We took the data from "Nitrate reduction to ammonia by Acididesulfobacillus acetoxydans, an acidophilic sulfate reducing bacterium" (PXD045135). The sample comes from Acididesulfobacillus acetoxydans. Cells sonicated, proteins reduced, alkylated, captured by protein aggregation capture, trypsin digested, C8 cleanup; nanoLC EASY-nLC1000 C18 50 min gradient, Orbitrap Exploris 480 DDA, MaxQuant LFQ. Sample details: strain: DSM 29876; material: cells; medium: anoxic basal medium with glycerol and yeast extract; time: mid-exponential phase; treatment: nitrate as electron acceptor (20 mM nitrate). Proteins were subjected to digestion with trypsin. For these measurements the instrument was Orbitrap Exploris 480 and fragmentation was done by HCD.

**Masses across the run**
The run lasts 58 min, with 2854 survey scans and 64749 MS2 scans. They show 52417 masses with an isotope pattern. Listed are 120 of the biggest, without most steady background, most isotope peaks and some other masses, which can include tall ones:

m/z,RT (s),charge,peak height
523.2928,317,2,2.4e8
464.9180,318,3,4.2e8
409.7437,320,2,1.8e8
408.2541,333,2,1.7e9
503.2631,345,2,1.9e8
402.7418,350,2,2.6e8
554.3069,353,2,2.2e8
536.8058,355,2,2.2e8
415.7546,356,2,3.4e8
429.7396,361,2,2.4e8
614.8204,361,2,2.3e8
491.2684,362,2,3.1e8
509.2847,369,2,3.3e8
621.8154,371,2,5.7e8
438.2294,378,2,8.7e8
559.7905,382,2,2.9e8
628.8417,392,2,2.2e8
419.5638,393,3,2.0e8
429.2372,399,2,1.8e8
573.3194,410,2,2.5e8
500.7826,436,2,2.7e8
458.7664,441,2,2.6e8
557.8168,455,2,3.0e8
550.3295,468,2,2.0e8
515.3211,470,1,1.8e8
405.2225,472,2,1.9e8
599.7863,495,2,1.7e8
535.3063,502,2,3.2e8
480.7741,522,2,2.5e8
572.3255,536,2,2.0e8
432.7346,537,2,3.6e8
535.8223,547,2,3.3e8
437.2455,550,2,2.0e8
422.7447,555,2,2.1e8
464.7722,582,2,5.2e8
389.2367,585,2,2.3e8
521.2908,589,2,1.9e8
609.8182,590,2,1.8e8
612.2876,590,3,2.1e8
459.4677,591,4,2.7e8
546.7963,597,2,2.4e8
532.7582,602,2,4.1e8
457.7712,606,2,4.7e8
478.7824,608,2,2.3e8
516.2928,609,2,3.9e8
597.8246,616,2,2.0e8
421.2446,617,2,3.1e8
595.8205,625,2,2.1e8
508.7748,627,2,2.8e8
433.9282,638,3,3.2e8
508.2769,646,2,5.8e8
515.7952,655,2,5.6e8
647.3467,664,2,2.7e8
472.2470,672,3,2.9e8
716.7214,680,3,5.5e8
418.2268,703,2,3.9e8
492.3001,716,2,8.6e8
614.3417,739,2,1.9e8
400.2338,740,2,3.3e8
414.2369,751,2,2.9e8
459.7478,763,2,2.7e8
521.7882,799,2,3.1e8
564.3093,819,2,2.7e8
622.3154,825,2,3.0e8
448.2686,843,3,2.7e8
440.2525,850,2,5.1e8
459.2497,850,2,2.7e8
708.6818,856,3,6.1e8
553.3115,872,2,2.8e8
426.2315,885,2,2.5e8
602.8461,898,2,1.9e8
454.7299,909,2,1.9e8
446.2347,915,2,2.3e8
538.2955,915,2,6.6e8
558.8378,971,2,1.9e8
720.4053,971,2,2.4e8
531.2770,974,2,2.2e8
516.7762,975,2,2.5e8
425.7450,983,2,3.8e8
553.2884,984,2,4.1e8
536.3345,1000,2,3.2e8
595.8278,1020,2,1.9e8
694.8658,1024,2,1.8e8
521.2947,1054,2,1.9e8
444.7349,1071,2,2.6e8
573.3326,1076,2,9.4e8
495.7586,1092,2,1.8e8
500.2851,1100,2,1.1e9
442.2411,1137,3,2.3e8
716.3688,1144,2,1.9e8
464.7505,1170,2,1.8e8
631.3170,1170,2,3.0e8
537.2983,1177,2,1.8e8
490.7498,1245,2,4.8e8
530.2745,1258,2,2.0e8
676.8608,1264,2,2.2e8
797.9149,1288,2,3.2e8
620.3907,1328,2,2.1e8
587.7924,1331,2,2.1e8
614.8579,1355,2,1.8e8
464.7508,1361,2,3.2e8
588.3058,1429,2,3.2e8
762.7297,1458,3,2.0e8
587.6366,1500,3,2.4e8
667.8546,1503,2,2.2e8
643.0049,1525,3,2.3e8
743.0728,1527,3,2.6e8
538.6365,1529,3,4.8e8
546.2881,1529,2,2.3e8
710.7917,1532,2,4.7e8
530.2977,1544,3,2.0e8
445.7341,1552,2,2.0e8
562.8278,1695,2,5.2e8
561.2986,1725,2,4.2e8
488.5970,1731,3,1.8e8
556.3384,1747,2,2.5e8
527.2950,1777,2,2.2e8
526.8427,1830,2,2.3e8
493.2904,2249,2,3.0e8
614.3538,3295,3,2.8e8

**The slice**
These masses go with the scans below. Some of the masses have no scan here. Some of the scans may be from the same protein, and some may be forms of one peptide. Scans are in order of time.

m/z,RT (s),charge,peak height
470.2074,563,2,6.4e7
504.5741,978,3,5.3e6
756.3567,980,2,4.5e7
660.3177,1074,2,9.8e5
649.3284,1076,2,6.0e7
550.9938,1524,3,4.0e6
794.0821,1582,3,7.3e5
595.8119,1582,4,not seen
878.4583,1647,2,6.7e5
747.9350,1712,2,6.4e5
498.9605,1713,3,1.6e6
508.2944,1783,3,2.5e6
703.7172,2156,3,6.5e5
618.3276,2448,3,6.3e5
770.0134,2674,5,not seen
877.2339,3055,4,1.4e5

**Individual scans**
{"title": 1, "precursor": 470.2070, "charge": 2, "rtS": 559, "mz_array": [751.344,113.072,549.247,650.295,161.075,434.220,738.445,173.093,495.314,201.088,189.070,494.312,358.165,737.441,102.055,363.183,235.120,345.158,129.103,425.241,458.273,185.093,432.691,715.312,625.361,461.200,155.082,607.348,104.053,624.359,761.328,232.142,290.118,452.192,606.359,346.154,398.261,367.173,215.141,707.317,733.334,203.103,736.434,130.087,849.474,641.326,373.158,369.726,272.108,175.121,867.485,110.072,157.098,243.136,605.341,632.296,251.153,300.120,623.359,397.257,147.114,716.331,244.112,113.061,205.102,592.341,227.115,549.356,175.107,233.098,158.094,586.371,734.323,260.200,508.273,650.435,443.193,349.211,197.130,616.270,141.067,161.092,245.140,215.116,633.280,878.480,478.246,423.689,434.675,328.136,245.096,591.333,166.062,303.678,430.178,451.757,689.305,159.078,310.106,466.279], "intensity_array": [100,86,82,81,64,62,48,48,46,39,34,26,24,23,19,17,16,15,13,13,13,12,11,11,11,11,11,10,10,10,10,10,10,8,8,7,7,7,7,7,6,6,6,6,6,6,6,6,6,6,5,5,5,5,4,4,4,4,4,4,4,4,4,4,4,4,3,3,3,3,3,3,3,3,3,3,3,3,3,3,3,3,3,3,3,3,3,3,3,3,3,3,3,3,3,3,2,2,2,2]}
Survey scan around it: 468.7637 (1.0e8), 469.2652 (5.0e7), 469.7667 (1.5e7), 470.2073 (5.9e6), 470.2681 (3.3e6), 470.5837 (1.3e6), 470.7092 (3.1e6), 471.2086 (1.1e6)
Proposed peptide: GMTTDAMGR 99%
Protein: Serine hydroxymethyltransferase (glyA, A0A8S0W6D0)
Ion assignments: y1 = 175.121; y2 = 232.142; y3 = 363.183; y4 = 434.220; y5 = 549.247; y6 = 650.295; y7 = 751.344; b2 = 189.070; b3 = 290.118; y1-NH3 = 158.094; y2-NH3 = 215.116; y3-NH3 = 346.154; y7-H2O = 733.334; y7-NH3 = 734.323; y7-H2O^2+ = 367.173; y8-H2O^2+ = 432.691; b3-H2O = 272.108; b4-H2O = 373.158; a2 = 161.075; prec-H2O^2+ = 461.200; int(TT-CO) = 175.107; int(TT-H2O) = 185.093; int(TT) = 203.103; int(MT-CO) = 205.102; int(MT) = 233.098; imm M = 104.053

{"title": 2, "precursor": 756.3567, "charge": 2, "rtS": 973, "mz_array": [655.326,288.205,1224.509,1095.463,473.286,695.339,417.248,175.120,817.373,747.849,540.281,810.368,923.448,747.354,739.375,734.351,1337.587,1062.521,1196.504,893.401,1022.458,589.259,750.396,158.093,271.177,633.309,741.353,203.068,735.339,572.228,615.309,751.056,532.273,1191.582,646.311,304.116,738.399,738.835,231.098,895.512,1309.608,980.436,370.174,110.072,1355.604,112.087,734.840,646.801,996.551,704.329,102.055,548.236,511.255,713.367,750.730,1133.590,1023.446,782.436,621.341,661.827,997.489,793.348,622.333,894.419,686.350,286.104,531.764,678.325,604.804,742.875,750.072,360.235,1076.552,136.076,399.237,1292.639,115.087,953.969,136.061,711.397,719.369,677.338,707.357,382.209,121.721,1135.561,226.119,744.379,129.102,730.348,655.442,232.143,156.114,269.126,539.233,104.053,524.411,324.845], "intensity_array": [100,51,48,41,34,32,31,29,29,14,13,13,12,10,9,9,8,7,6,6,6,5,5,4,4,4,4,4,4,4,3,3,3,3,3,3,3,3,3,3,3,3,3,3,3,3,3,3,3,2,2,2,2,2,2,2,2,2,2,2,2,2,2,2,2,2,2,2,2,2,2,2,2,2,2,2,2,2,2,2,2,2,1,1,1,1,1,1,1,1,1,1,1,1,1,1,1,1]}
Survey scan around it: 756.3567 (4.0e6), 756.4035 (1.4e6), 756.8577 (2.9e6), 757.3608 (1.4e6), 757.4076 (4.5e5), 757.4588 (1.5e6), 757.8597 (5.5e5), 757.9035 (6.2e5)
Proposed peptide: SDTERIDYDEIR 99%
Protein: Serine hydroxymethyltransferase (glyA, A0A8S0W6D0)
Ion assignments: y1 = 175.120; y2 = 288.205; y3 = 417.248; y4 = 532.273; y5 = 695.339; y6 = 810.368; y7 = 923.448; y8^2+ = 540.281; y9^2+ = 604.804; y10^2+ = 655.326; b2 = 203.068; b3 = 304.116; b5 = 589.259; b7 = 817.373; b8 = 980.436; b9 = 1095.463; b9^2+ = 548.236; b10 = 1224.509; b11 = 1337.587; y1-NH3 = 158.093; y2-NH3 = 271.177; y3-H2O = 399.237; y6-NH3 = 793.348; y8-NH3 = 1062.521; y8-NH3^2+ = 531.764; y11-NH3^2+ = 704.329; b3-H2O = 286.104; b5-NH3 = 572.228; b9-H2O^2+ = 539.233; prec-H2O^2+ = 747.354; prec-NH3^2+ = 747.849; int(TE) = 231.098; imm E = 102.055; imm R-NH3 = 112.087; imm Y = 136.076
Probably co-isolated: RSTIYPQMVGHTIAVHDGRK/3 at m/z 756.07, with y3 = 360.235; b5 = 621.341; y6 = 711.397; y7 = 782.436; y8 = 895.512; b10 = 1133.590

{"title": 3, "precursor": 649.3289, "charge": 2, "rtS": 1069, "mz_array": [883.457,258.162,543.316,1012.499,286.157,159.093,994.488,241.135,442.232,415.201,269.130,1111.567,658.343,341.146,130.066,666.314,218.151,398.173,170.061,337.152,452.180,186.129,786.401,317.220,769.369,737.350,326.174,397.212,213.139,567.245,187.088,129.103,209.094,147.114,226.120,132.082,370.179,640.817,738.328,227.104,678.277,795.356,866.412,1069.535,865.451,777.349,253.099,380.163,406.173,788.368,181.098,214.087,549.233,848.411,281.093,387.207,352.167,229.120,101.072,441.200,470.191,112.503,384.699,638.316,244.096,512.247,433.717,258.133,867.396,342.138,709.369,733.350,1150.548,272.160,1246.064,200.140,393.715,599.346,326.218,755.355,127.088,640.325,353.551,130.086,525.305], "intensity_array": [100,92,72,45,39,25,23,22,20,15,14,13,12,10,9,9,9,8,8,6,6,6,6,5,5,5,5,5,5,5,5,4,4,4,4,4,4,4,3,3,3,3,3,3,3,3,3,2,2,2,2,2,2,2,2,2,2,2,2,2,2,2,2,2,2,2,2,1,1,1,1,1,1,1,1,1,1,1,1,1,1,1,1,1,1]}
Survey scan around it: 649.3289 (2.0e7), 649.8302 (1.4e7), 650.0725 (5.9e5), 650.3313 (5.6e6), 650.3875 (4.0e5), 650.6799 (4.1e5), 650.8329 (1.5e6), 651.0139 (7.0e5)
Proposed peptide: WVEPQDPEVAK 99%
Protein: Serine hydroxymethyltransferase (glyA, A0A8S0W6D0)
Ion assignments: y1 = 147.114; y2 = 218.151; y3 = 317.220; y5 = 543.316; y5^2+ = 272.160; y6 = 658.343; y7 = 786.401; y8 = 883.457; y8^2+ = 442.232; y9 = 1012.499; y10 = 1111.567; b2 = 286.157; b3 = 415.201; y1-H2O = 129.103; y1-NH3 = 130.086; y2-H2O = 200.140; y5-H2O = 525.305; y7-NH3 = 769.369; y7-H2O^2+ = 384.699; y8-H2O = 865.451; y8-NH3^2+ = 433.717; y9-H2O = 994.488; a2 = 258.162; a3 = 387.207; prec-H2O^2+ = 640.325; prec-NH3^2+ = 640.817; int(EP-H2O) = 209.094; int(PQ) = 226.120; int(EP) = 227.104; int(VE) = 229.120; int(QD) = 244.096; int(VEP) = 326.174; int(PQD) = 341.146; int(PEVA) = 397.212; int(DPEV) = 441.200; int(EPQD) = 470.191; int(PQDPE) = 567.245; int(PQDPEV) = 666.314; imm Q = 101.072; imm W = 159.093

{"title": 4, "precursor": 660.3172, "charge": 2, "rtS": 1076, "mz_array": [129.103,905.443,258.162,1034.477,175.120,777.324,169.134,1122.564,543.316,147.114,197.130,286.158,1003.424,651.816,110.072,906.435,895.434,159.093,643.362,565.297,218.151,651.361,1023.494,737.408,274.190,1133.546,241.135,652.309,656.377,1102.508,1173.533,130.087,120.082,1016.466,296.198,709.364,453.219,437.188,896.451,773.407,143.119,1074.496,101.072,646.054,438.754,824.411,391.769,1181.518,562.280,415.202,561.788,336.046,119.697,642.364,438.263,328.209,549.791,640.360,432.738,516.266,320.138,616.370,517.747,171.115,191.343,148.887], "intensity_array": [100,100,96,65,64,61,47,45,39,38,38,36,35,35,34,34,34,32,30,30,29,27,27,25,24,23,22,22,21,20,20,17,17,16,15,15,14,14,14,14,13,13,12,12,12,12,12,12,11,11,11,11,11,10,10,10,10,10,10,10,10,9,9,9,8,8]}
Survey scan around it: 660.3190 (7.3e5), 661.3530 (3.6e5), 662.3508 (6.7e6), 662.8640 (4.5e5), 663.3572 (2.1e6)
Relative to scan 3, this peptide measures about 21.98 Da heavier. Shared peaks include scan 3's b2, b3, y1, y2 and y5. Shifted by that mass, divided by the ion's charge: that scan's y8 to 905.443, y8^2+ to 453.219, y9 to 1034.477, y10 to 1133.546.
Proposed peptide: WVEPQDPEVAK with a sodium ion in place of a proton (+21.982 Da) (unlocalised) 90%
Protein: Serine hydroxymethyltransferase (glyA, A0A8S0W6D0)
Ion assignments: y1 = 147.114; y2 = 218.151; y5 = 543.316; y8 = 905.443; y8^2+ = 453.219; y9 = 1034.477; y9^2+ = 517.747; y10 = 1133.546; b2 = 286.158; b3 = 415.202; b6 = 777.324; b8 = 1003.424; b10 = 1173.533; y1-H2O = 129.103; y1-NH3 = 130.087; y9-H2O = 1016.466; a2 = 258.162; prec-NH3^2+ = 651.816; imm Q = 101.072; imm W = 159.093

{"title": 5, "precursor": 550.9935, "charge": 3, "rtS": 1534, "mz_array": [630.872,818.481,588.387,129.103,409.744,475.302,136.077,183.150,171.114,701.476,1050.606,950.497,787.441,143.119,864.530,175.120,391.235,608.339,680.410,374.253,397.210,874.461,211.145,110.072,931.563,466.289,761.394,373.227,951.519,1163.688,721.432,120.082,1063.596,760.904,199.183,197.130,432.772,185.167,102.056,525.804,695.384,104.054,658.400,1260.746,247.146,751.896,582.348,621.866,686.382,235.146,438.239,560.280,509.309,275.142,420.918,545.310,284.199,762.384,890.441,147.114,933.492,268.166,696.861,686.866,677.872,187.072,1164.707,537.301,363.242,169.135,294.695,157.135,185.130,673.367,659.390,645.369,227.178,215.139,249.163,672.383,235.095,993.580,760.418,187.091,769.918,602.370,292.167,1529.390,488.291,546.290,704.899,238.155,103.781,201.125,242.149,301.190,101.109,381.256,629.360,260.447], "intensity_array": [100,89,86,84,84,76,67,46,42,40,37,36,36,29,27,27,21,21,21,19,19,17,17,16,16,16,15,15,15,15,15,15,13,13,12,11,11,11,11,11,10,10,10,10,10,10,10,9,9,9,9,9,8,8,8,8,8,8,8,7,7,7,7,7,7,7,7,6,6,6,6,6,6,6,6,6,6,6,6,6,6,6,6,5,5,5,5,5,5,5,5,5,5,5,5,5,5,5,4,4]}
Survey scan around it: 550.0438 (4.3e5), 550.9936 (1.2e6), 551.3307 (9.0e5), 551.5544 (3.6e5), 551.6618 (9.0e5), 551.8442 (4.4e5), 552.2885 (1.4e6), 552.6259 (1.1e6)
Proposed peptide: KYVPLGEYLLTAKR 99%
Protein: RNA 2',3'-cyclic phosphodiesterase (DEACI_0345, A0A8S0X6E8)
Ion assignments: y1 = 175.120; y3 = 374.253; y4 = 475.302; y4^2+ = 238.155; y5 = 588.387; y5^2+ = 294.695; y6 = 701.476; y7 = 864.530; y7^2+ = 432.772; y8 = 993.580; y9 = 1050.606; y9^2+ = 525.804; y10 = 1163.688; y10^2+ = 582.348; y11 = 1260.746; y11^2+ = 630.872; y11^3+ = 420.918; y12^2+ = 680.410; b2 = 292.167; b3 = 391.235; b4 = 488.291; b5^2+ = 301.190; b6 = 658.400; b7 = 787.441; b8 = 950.497; b9 = 1063.596; y11-H2O^2+ = 621.866; b2-NH3 = 275.142; b3-H2O = 373.227; b8-NH3 = 933.492; a1 = 101.109; a3 = 363.242; int(LG-CO) = 143.119; int(VP-CO) = 169.135; int(LG) = 171.114; int(PL-CO) = 183.150; int(GE) = 187.072; int(VP) = 197.130; int(LL-CO) = 199.183; int(PL) = 211.145; int(LT) = 215.139; int(LL) = 227.178; int(PLG) = 268.166; int(PLGE) = 397.210; imm E = 102.056; imm Y = 136.077

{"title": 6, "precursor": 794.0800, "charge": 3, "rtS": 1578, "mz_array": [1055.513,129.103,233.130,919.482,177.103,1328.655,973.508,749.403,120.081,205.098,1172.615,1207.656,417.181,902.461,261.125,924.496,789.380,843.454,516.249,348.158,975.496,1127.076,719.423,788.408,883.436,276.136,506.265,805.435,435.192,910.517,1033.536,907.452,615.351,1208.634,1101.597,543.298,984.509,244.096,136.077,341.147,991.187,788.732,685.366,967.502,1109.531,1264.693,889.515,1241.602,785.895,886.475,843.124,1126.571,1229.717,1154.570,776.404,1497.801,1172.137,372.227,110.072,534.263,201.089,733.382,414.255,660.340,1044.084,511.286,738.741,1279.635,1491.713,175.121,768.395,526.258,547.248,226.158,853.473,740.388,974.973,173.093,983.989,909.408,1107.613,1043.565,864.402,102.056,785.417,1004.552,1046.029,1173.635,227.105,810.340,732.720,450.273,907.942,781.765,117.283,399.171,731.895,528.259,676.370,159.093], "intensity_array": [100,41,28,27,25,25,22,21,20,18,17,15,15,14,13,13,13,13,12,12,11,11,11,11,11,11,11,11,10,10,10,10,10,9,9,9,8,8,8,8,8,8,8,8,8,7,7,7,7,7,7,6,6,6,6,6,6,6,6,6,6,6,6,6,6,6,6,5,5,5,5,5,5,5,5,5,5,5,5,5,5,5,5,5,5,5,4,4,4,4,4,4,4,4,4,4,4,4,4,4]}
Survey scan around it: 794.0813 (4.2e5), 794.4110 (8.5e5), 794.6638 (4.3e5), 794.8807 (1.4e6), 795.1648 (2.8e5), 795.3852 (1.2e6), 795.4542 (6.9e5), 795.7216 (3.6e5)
Proposed peptide: KWVEPQDPEVAKAIELEENR 99%
Protein: Serine hydroxymethyltransferase (glyA, A0A8S0W6D0)
Ion assignments: y1 = 175.121; y4 = 547.248; y5 = 660.340; y6 = 789.380; y7 = 902.461; y8 = 973.508; y9 = 1101.597; y10 = 1172.615; y13 = 1497.801; y13^2+ = 749.403; y16^2+ = 919.482; y17^2+ = 983.989; y18^2+ = 1033.536; y19^2+ = 1126.571; b3 = 414.255; b4 = 543.298; b6 = 768.395; b7 = 883.436; b9 = 1109.531; b11 = 1279.635; y13-H2O^2+ = 740.388; y17-H2O^2+ = 974.973; y17-NH3^2+ = 975.496; b4-NH3 = 526.258; prec-NH3^3+ = 788.408; int(PQD) = 341.147; imm E = 102.056; imm W = 159.093; y19^2+ isotope = 1127.076

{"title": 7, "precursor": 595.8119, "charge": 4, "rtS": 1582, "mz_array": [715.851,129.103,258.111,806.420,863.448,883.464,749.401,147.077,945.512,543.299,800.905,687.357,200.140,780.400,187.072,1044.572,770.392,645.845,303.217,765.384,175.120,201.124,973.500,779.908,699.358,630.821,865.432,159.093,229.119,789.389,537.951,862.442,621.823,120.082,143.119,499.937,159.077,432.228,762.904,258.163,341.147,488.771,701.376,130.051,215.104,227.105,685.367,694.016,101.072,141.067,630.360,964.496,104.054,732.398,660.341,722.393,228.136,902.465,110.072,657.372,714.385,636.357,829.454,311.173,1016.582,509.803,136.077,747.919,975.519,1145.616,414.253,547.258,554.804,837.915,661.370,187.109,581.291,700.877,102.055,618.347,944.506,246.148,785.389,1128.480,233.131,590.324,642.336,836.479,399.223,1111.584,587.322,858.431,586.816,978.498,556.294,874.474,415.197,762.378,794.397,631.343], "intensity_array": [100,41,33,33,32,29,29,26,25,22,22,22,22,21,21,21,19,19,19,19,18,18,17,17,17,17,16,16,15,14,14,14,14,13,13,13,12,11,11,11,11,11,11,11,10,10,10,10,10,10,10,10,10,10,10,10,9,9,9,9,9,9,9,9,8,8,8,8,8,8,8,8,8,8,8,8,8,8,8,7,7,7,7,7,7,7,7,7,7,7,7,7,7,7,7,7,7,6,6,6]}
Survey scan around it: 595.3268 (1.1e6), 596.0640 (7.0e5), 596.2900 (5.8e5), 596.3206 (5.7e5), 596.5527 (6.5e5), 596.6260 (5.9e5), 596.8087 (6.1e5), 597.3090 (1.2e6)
The same neutral mass as scan 6, at another charge and at about the same time. The peaks in common include that scan's b4, y1, y4, y5, y6, y7, y8 and y13^2+.
Proposed peptide: KWVEPQDPEVAKAIELEENR 99%
Protein: Serine hydroxymethyltransferase (glyA, A0A8S0W6D0)
Ion assignments: y1 = 175.120; y4 = 547.258; y5 = 660.341; y6 = 789.389; y7 = 902.465; y8 = 973.500; y10^2+ = 586.816; y11^2+ = 636.357; y12^2+ = 700.877; y13^2+ = 749.401; y13^3+ = 499.937; b3 = 414.253; b4 = 543.299; y5-H2O = 642.336; y15-NH3^2+ = 862.442; b7-H2O = 865.432; imm Q = 101.072; imm E = 102.055; imm W = 159.093; y10^2+ isotope = 587.322; y12^2+ isotope = 701.376

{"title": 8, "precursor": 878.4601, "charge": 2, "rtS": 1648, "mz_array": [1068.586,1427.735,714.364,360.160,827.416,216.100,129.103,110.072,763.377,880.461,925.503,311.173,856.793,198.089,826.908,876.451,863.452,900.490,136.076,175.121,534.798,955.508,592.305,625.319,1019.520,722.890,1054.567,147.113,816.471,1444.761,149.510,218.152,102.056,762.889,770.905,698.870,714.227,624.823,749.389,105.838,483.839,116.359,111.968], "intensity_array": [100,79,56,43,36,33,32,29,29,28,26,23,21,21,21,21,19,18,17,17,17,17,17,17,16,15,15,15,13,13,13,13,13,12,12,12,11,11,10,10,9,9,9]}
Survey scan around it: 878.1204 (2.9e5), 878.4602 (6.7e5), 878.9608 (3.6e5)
Proposed peptide: NTIPFDPAGPNVTSGIR 90%
Protein: Serine hydroxymethyltransferase (glyA, A0A8S0W6D0)
Ion assignments: y1 = 175.121; y9 = 900.490; y11 = 1068.586; y11^2+ = 534.798; y12^2+ = 592.305; y14 = 1427.735; y14^2+ = 714.364; y15^2+ = 770.905; b2 = 216.100; b2-H2O = 198.089; b3-H2O = 311.173; int(PFD) = 360.160

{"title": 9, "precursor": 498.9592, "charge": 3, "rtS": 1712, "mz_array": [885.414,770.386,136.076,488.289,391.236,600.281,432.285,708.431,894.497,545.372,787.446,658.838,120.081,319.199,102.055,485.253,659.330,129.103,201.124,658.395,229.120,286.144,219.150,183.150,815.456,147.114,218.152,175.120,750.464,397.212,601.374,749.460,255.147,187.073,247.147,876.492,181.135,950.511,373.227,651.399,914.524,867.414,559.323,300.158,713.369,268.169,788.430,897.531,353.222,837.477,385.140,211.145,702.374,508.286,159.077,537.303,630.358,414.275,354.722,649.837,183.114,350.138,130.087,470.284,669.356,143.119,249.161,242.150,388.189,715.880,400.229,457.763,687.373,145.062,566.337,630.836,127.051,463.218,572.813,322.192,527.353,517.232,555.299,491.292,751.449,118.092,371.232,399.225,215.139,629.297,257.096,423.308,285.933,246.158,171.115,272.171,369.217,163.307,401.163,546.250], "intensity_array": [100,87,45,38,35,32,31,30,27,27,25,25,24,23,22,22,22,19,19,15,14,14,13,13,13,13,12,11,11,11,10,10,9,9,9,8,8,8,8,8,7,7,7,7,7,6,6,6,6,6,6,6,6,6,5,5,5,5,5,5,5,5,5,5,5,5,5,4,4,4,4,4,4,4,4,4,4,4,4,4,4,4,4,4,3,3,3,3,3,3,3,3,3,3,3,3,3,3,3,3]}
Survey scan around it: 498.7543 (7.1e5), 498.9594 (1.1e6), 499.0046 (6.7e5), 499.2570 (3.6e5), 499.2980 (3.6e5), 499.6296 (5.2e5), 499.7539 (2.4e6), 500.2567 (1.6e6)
Against scan 5, the neutral mass is about 156.10 Da lighter. Recurring here: scan 5's b3, b4, b6, b7 and b8. Shifted by that mass: scan 5's y3 to 218.152 (y2 here), y4 to 319.199 (y3 here), y5 to 432.285 (y4 here), y6 to 545.372 (y5 here), y7 to 708.431 (y6 here).
Proposed peptide: KYVPLGEYLLTAK 99%
Protein: RNA 2',3'-cyclic phosphodiesterase (DEACI_0345, A0A8S0X6E8)
Ion assignments: y1 = 147.114; y2 = 218.152; y3 = 319.199; y4 = 432.285; y5 = 545.372; y6 = 708.431; y6^2+ = 354.722; y7 = 837.477; y8 = 894.497; b3 = 391.236; b4 = 488.289; b5 = 601.374; b6 = 658.395; b7 = 787.446; b8 = 950.511; y1-H2O = 129.103; y1-NH3 = 130.087; y2-NH3 = 201.124; y4-H2O = 414.275; y5-H2O = 527.353; y8-H2O = 876.492; b3-H2O = 373.227; b4-H2O = 470.284; b11-H2O^2+ = 630.358; int(PLG) = 268.169; int(LGE) = 300.158; int(GEY) = 350.138; int(PLGE) = 397.212; int(LGEY) = 463.218; int(YLLT) = 491.292; imm E = 102.055; imm Y = 136.076

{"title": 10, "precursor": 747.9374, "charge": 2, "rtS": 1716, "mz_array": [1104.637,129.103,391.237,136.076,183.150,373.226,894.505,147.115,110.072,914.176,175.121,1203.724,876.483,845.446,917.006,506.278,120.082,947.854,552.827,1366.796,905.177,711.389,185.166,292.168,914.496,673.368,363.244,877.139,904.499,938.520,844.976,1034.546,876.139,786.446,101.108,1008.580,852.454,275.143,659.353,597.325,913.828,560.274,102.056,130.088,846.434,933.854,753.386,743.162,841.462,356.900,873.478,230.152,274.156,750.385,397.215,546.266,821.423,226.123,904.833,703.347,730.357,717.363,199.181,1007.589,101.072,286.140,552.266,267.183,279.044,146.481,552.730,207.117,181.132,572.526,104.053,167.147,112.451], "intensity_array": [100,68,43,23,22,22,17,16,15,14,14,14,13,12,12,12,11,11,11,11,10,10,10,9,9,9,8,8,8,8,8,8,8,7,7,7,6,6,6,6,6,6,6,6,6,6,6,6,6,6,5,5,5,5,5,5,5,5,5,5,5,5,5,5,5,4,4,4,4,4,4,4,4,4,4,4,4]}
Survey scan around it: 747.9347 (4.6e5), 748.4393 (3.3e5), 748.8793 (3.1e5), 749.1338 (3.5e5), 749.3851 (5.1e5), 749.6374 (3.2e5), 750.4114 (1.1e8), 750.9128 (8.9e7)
Same neutral mass as scan 9, at another charge and at about the same time. Recurring here: scan 9's b3, y1 and y8.
Proposed peptide: KYVPLGEYLLTAK 90%
Protein: RNA 2',3'-cyclic phosphodiesterase (DEACI_0345, A0A8S0X6E8)
Ion assignments: y1 = 147.115; y8 = 894.505; y9 = 1007.589; y10 = 1104.637; y10^2+ = 552.827; y11 = 1203.724; y12 = 1366.796; b2 = 292.168; b3 = 391.237; y1-H2O = 129.103; y1-NH3 = 130.088; y8-H2O = 876.483; b2-H2O = 274.156; b2-NH3 = 275.143; b3-H2O = 373.226; a1 = 101.108; a3 = 363.244; int(PLGE) = 397.215; int(PLGEY) = 560.274; int(PLGEYL) = 673.368; imm E = 102.056; imm Y = 136.076

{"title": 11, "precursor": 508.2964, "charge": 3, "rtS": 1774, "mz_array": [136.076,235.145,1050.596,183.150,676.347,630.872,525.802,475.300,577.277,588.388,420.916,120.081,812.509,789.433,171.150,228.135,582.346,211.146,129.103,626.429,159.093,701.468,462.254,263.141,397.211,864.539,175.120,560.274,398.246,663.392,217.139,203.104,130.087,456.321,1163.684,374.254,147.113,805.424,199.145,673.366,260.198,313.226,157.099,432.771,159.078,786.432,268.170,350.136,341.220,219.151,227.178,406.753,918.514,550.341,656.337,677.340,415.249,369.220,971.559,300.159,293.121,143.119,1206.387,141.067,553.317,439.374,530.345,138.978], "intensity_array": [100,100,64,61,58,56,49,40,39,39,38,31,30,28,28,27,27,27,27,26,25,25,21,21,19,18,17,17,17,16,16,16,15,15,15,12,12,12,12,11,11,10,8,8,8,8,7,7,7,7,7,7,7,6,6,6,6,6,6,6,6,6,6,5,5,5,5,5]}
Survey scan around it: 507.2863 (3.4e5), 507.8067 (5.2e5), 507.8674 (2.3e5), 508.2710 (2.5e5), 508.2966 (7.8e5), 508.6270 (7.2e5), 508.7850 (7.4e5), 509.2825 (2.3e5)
Against scan 5, the neutral mass is about 128.09 Da lighter. The peaks in common include that scan's y7, y7^2+, y9, y9^2+, y10, y10^2+, y11^2+ and y11^3+. Shifted by that mass: that scan's b3 to 263.141 (b2 here).
Proposed peptide: YVPLGEYLLTAKR 99%
Protein: RNA 2',3'-cyclic phosphodiesterase (DEACI_0345, A0A8S0X6E8)
Ion assignments: y1 = 175.120; y3 = 374.254; y4 = 475.300; y5 = 588.388; y6 = 701.468; y7 = 864.539; y7^2+ = 432.771; y9 = 1050.596; y9^2+ = 525.802; y10 = 1163.684; y10^2+ = 582.346; y11^2+ = 630.872; y11^3+ = 420.916; b2 = 263.141; a2 = 235.145; int(PL-CO) = 183.150; int(PL) = 211.146; int(LL) = 227.178; int(LGE) = 300.159; int(GEY) = 350.136; int(PLGE) = 397.211; int(PLGEY) = 560.274; imm Y = 136.076
Probably co-isolated: GGLLVDVGMR/2 at m/z 508.79, with b3 = 228.135; b4 = 341.220; y4 = 462.254; y5 = 577.277; y6 = 676.347; y7 = 789.433

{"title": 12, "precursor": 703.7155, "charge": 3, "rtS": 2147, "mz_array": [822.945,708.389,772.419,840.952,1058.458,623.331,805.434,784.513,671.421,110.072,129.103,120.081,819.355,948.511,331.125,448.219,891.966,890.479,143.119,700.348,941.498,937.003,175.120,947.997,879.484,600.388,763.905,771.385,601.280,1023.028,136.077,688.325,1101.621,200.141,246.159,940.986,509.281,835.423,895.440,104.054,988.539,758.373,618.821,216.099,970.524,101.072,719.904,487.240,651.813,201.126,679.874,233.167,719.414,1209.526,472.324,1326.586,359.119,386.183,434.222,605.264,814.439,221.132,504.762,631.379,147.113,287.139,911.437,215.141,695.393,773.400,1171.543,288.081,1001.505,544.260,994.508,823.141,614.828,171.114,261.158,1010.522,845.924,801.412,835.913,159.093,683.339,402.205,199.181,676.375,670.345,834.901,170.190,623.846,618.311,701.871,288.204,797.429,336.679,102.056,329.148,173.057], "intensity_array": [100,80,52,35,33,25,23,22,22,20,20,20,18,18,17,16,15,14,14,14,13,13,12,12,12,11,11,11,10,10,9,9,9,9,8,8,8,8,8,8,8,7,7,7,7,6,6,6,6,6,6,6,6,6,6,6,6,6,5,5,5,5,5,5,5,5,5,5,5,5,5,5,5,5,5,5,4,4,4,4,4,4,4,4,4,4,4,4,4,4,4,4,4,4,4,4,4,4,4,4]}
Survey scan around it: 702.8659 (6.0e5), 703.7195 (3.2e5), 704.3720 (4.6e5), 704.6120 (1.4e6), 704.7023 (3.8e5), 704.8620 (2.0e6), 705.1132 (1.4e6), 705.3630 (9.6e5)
Proposed peptide: GLSGKDAEHILDEIGITVNK 90%
Protein: Serine hydroxymethyltransferase (glyA, A0A8S0W6D0)
Ion assignments: y1 = 147.113; y2 = 261.158; y6 = 631.379; y9 = 988.539; y10 = 1101.621; b2 = 171.114; b8 = 758.373; b9 = 895.440; b9^2+ = 448.219; b10^2+ = 504.762; b12^2+ = 618.821; b13^2+ = 683.339; y1-H2O = 129.103; y9-H2O = 970.524; a2 = 143.119; imm E = 102.056; imm H = 110.072
Probably co-isolated: TFHTGGVAGDDITQGLPRVEELFEAR/4 at m/z 704.61, with y1 = 175.120; y2 = 246.159; b3 = 386.183; b6 = 601.280; b7 = 700.348; b8 = 771.385; b11 = 1058.458; b12 = 1171.543

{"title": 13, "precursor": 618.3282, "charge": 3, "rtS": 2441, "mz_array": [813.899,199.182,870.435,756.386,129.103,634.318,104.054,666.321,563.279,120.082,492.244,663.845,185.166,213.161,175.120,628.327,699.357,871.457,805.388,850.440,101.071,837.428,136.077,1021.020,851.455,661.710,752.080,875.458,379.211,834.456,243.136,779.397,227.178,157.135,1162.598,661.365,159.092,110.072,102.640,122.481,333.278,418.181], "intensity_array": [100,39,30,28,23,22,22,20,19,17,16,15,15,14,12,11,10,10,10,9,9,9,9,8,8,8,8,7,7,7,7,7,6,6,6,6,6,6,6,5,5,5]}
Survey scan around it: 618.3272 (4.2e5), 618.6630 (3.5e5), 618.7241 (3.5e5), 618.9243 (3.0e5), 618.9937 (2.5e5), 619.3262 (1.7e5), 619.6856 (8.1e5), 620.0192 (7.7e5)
Proposed peptide: unidentified

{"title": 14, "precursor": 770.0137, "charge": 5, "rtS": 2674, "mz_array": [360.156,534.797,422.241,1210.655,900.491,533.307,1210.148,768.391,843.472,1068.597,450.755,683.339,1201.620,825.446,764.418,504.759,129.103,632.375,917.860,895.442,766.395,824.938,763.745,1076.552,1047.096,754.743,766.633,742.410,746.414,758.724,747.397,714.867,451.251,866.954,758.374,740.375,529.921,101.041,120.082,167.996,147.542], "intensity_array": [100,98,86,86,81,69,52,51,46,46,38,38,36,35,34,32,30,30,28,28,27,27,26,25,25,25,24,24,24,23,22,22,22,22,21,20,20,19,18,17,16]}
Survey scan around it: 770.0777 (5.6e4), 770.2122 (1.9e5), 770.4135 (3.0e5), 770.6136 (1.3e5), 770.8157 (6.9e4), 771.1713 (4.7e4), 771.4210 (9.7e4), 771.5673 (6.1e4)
Against scan 12, this peptide measures about 1736.91 Da heavier. The peaks in common include scan 12's b8, b9, b10^2+ and b13^2+.
Proposed peptide: GLSGKDAEHILDEIGITVNKNTIPFDPAGPNVTSGIR 90%
Protein: Serine hydroxymethyltransferase (glyA, A0A8S0W6D0)
Ion assignments: y5 = 533.307; y6 = 632.375; y7 = 746.414; y8 = 843.472; y8^2+ = 422.241; y9 = 900.491; y9^2+ = 450.755; y11 = 1068.597; y11^2+ = 534.797; b8 = 758.374; b9 = 895.442; b10^2+ = 504.759; b13^2+ = 683.339; b15^2+ = 768.391; b16^2+ = 824.938; b23^2+ = 1210.148; y8-H2O = 825.446; b8-H2O = 740.375; b17-NH3^2+ = 866.954; b23-NH3^2+ = 1201.620; prec-H2O^5+ = 766.395; int(PFD) = 360.156; imm F = 120.082; b23^2+ isotope = 1210.655

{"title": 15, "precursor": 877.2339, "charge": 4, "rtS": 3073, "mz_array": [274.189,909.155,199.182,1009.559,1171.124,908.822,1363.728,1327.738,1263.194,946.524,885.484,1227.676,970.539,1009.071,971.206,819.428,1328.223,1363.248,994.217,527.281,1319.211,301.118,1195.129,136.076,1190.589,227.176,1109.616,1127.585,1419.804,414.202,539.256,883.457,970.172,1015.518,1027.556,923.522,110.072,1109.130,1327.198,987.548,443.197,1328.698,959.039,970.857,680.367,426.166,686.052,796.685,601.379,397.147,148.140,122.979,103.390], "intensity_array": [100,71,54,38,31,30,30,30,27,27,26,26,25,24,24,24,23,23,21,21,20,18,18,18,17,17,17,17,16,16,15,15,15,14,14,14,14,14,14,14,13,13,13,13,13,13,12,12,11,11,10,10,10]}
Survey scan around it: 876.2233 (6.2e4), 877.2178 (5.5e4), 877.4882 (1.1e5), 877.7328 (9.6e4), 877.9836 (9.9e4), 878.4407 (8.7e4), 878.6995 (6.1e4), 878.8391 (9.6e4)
Proposed peptide: IIDNAAALAQALSAEGFRLVSGGTDNHLVLVDVR 90%
Protein: Serine hydroxymethyltransferase (glyA, A0A8S0W6D0)
Ion assignments: y2 = 274.189; y19^2+ = 1027.556; y21^2+ = 1127.585; y22^2+ = 1171.124; y23^2+ = 1227.676; y24^2+ = 1263.194; y25^2+ = 1327.198; y26^3+ = 908.822; y27^3+ = 946.524; b2 = 227.176; b5 = 527.281; a2 = 199.182; int(DNA) = 301.118; int(IDNA) = 414.202; imm H = 110.072; y26^3+ isotope = 909.155

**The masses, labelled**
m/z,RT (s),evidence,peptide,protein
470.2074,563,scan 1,GMTTDAMGR,glyA
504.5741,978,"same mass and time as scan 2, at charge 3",SDTERIDYDEIR,glyA
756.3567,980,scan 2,SDTERIDYDEIR,glyA
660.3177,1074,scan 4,WVEPQDPEVAK with a sodium ion in place of a proton (+21.982 Da) (unlocalised),glyA
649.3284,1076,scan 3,WVEPQDPEVAK,glyA
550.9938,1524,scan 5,KYVPLGEYLLTAKR,"RNA 2',3'-cyclic phosphodiesterase (A0A8S0X6E8)"
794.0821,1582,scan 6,KWVEPQDPEVAKAIELEENR,glyA
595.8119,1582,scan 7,KWVEPQDPEVAKAIELEENR,glyA
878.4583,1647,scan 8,NTIPFDPAGPNVTSGIR,glyA
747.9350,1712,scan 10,KYVPLGEYLLTAK,"RNA 2',3'-cyclic phosphodiesterase (A0A8S0X6E8)"
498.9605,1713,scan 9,KYVPLGEYLLTAK,"RNA 2',3'-cyclic phosphodiesterase (A0A8S0X6E8)"
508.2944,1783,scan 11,YVPLGEYLLTAKR,"RNA 2',3'-cyclic phosphodiesterase (A0A8S0X6E8)"
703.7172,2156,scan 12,GLSGKDAEHILDEIGITVNK,glyA
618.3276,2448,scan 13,unknown,-
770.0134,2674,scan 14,GLSGKDAEHILDEIGITVNKNTIPFDPAGPNVTSGIR,glyA
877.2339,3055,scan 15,IIDNAAALAQALSAEGFRLVSGGTDNHLVLVDVR,glyA

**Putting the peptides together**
- Scans 1, 2, 3, 4, 6, 7, 8, 12, 14 and 15: 8 peptides of Serine hydroxymethyltransferase (glyA, A0A8S0W6D0). These scans cover residues 6-25, 149-160, 289-322, 325-361 and 371-379 of its 418 residues.
- Scans 5, 9, 10 and 11: 3 peptides of RNA 2',3'-cyclic phosphodiesterase (DEACI_0345, A0A8S0X6E8). These scans cover residues 167-180 of its 183 residues.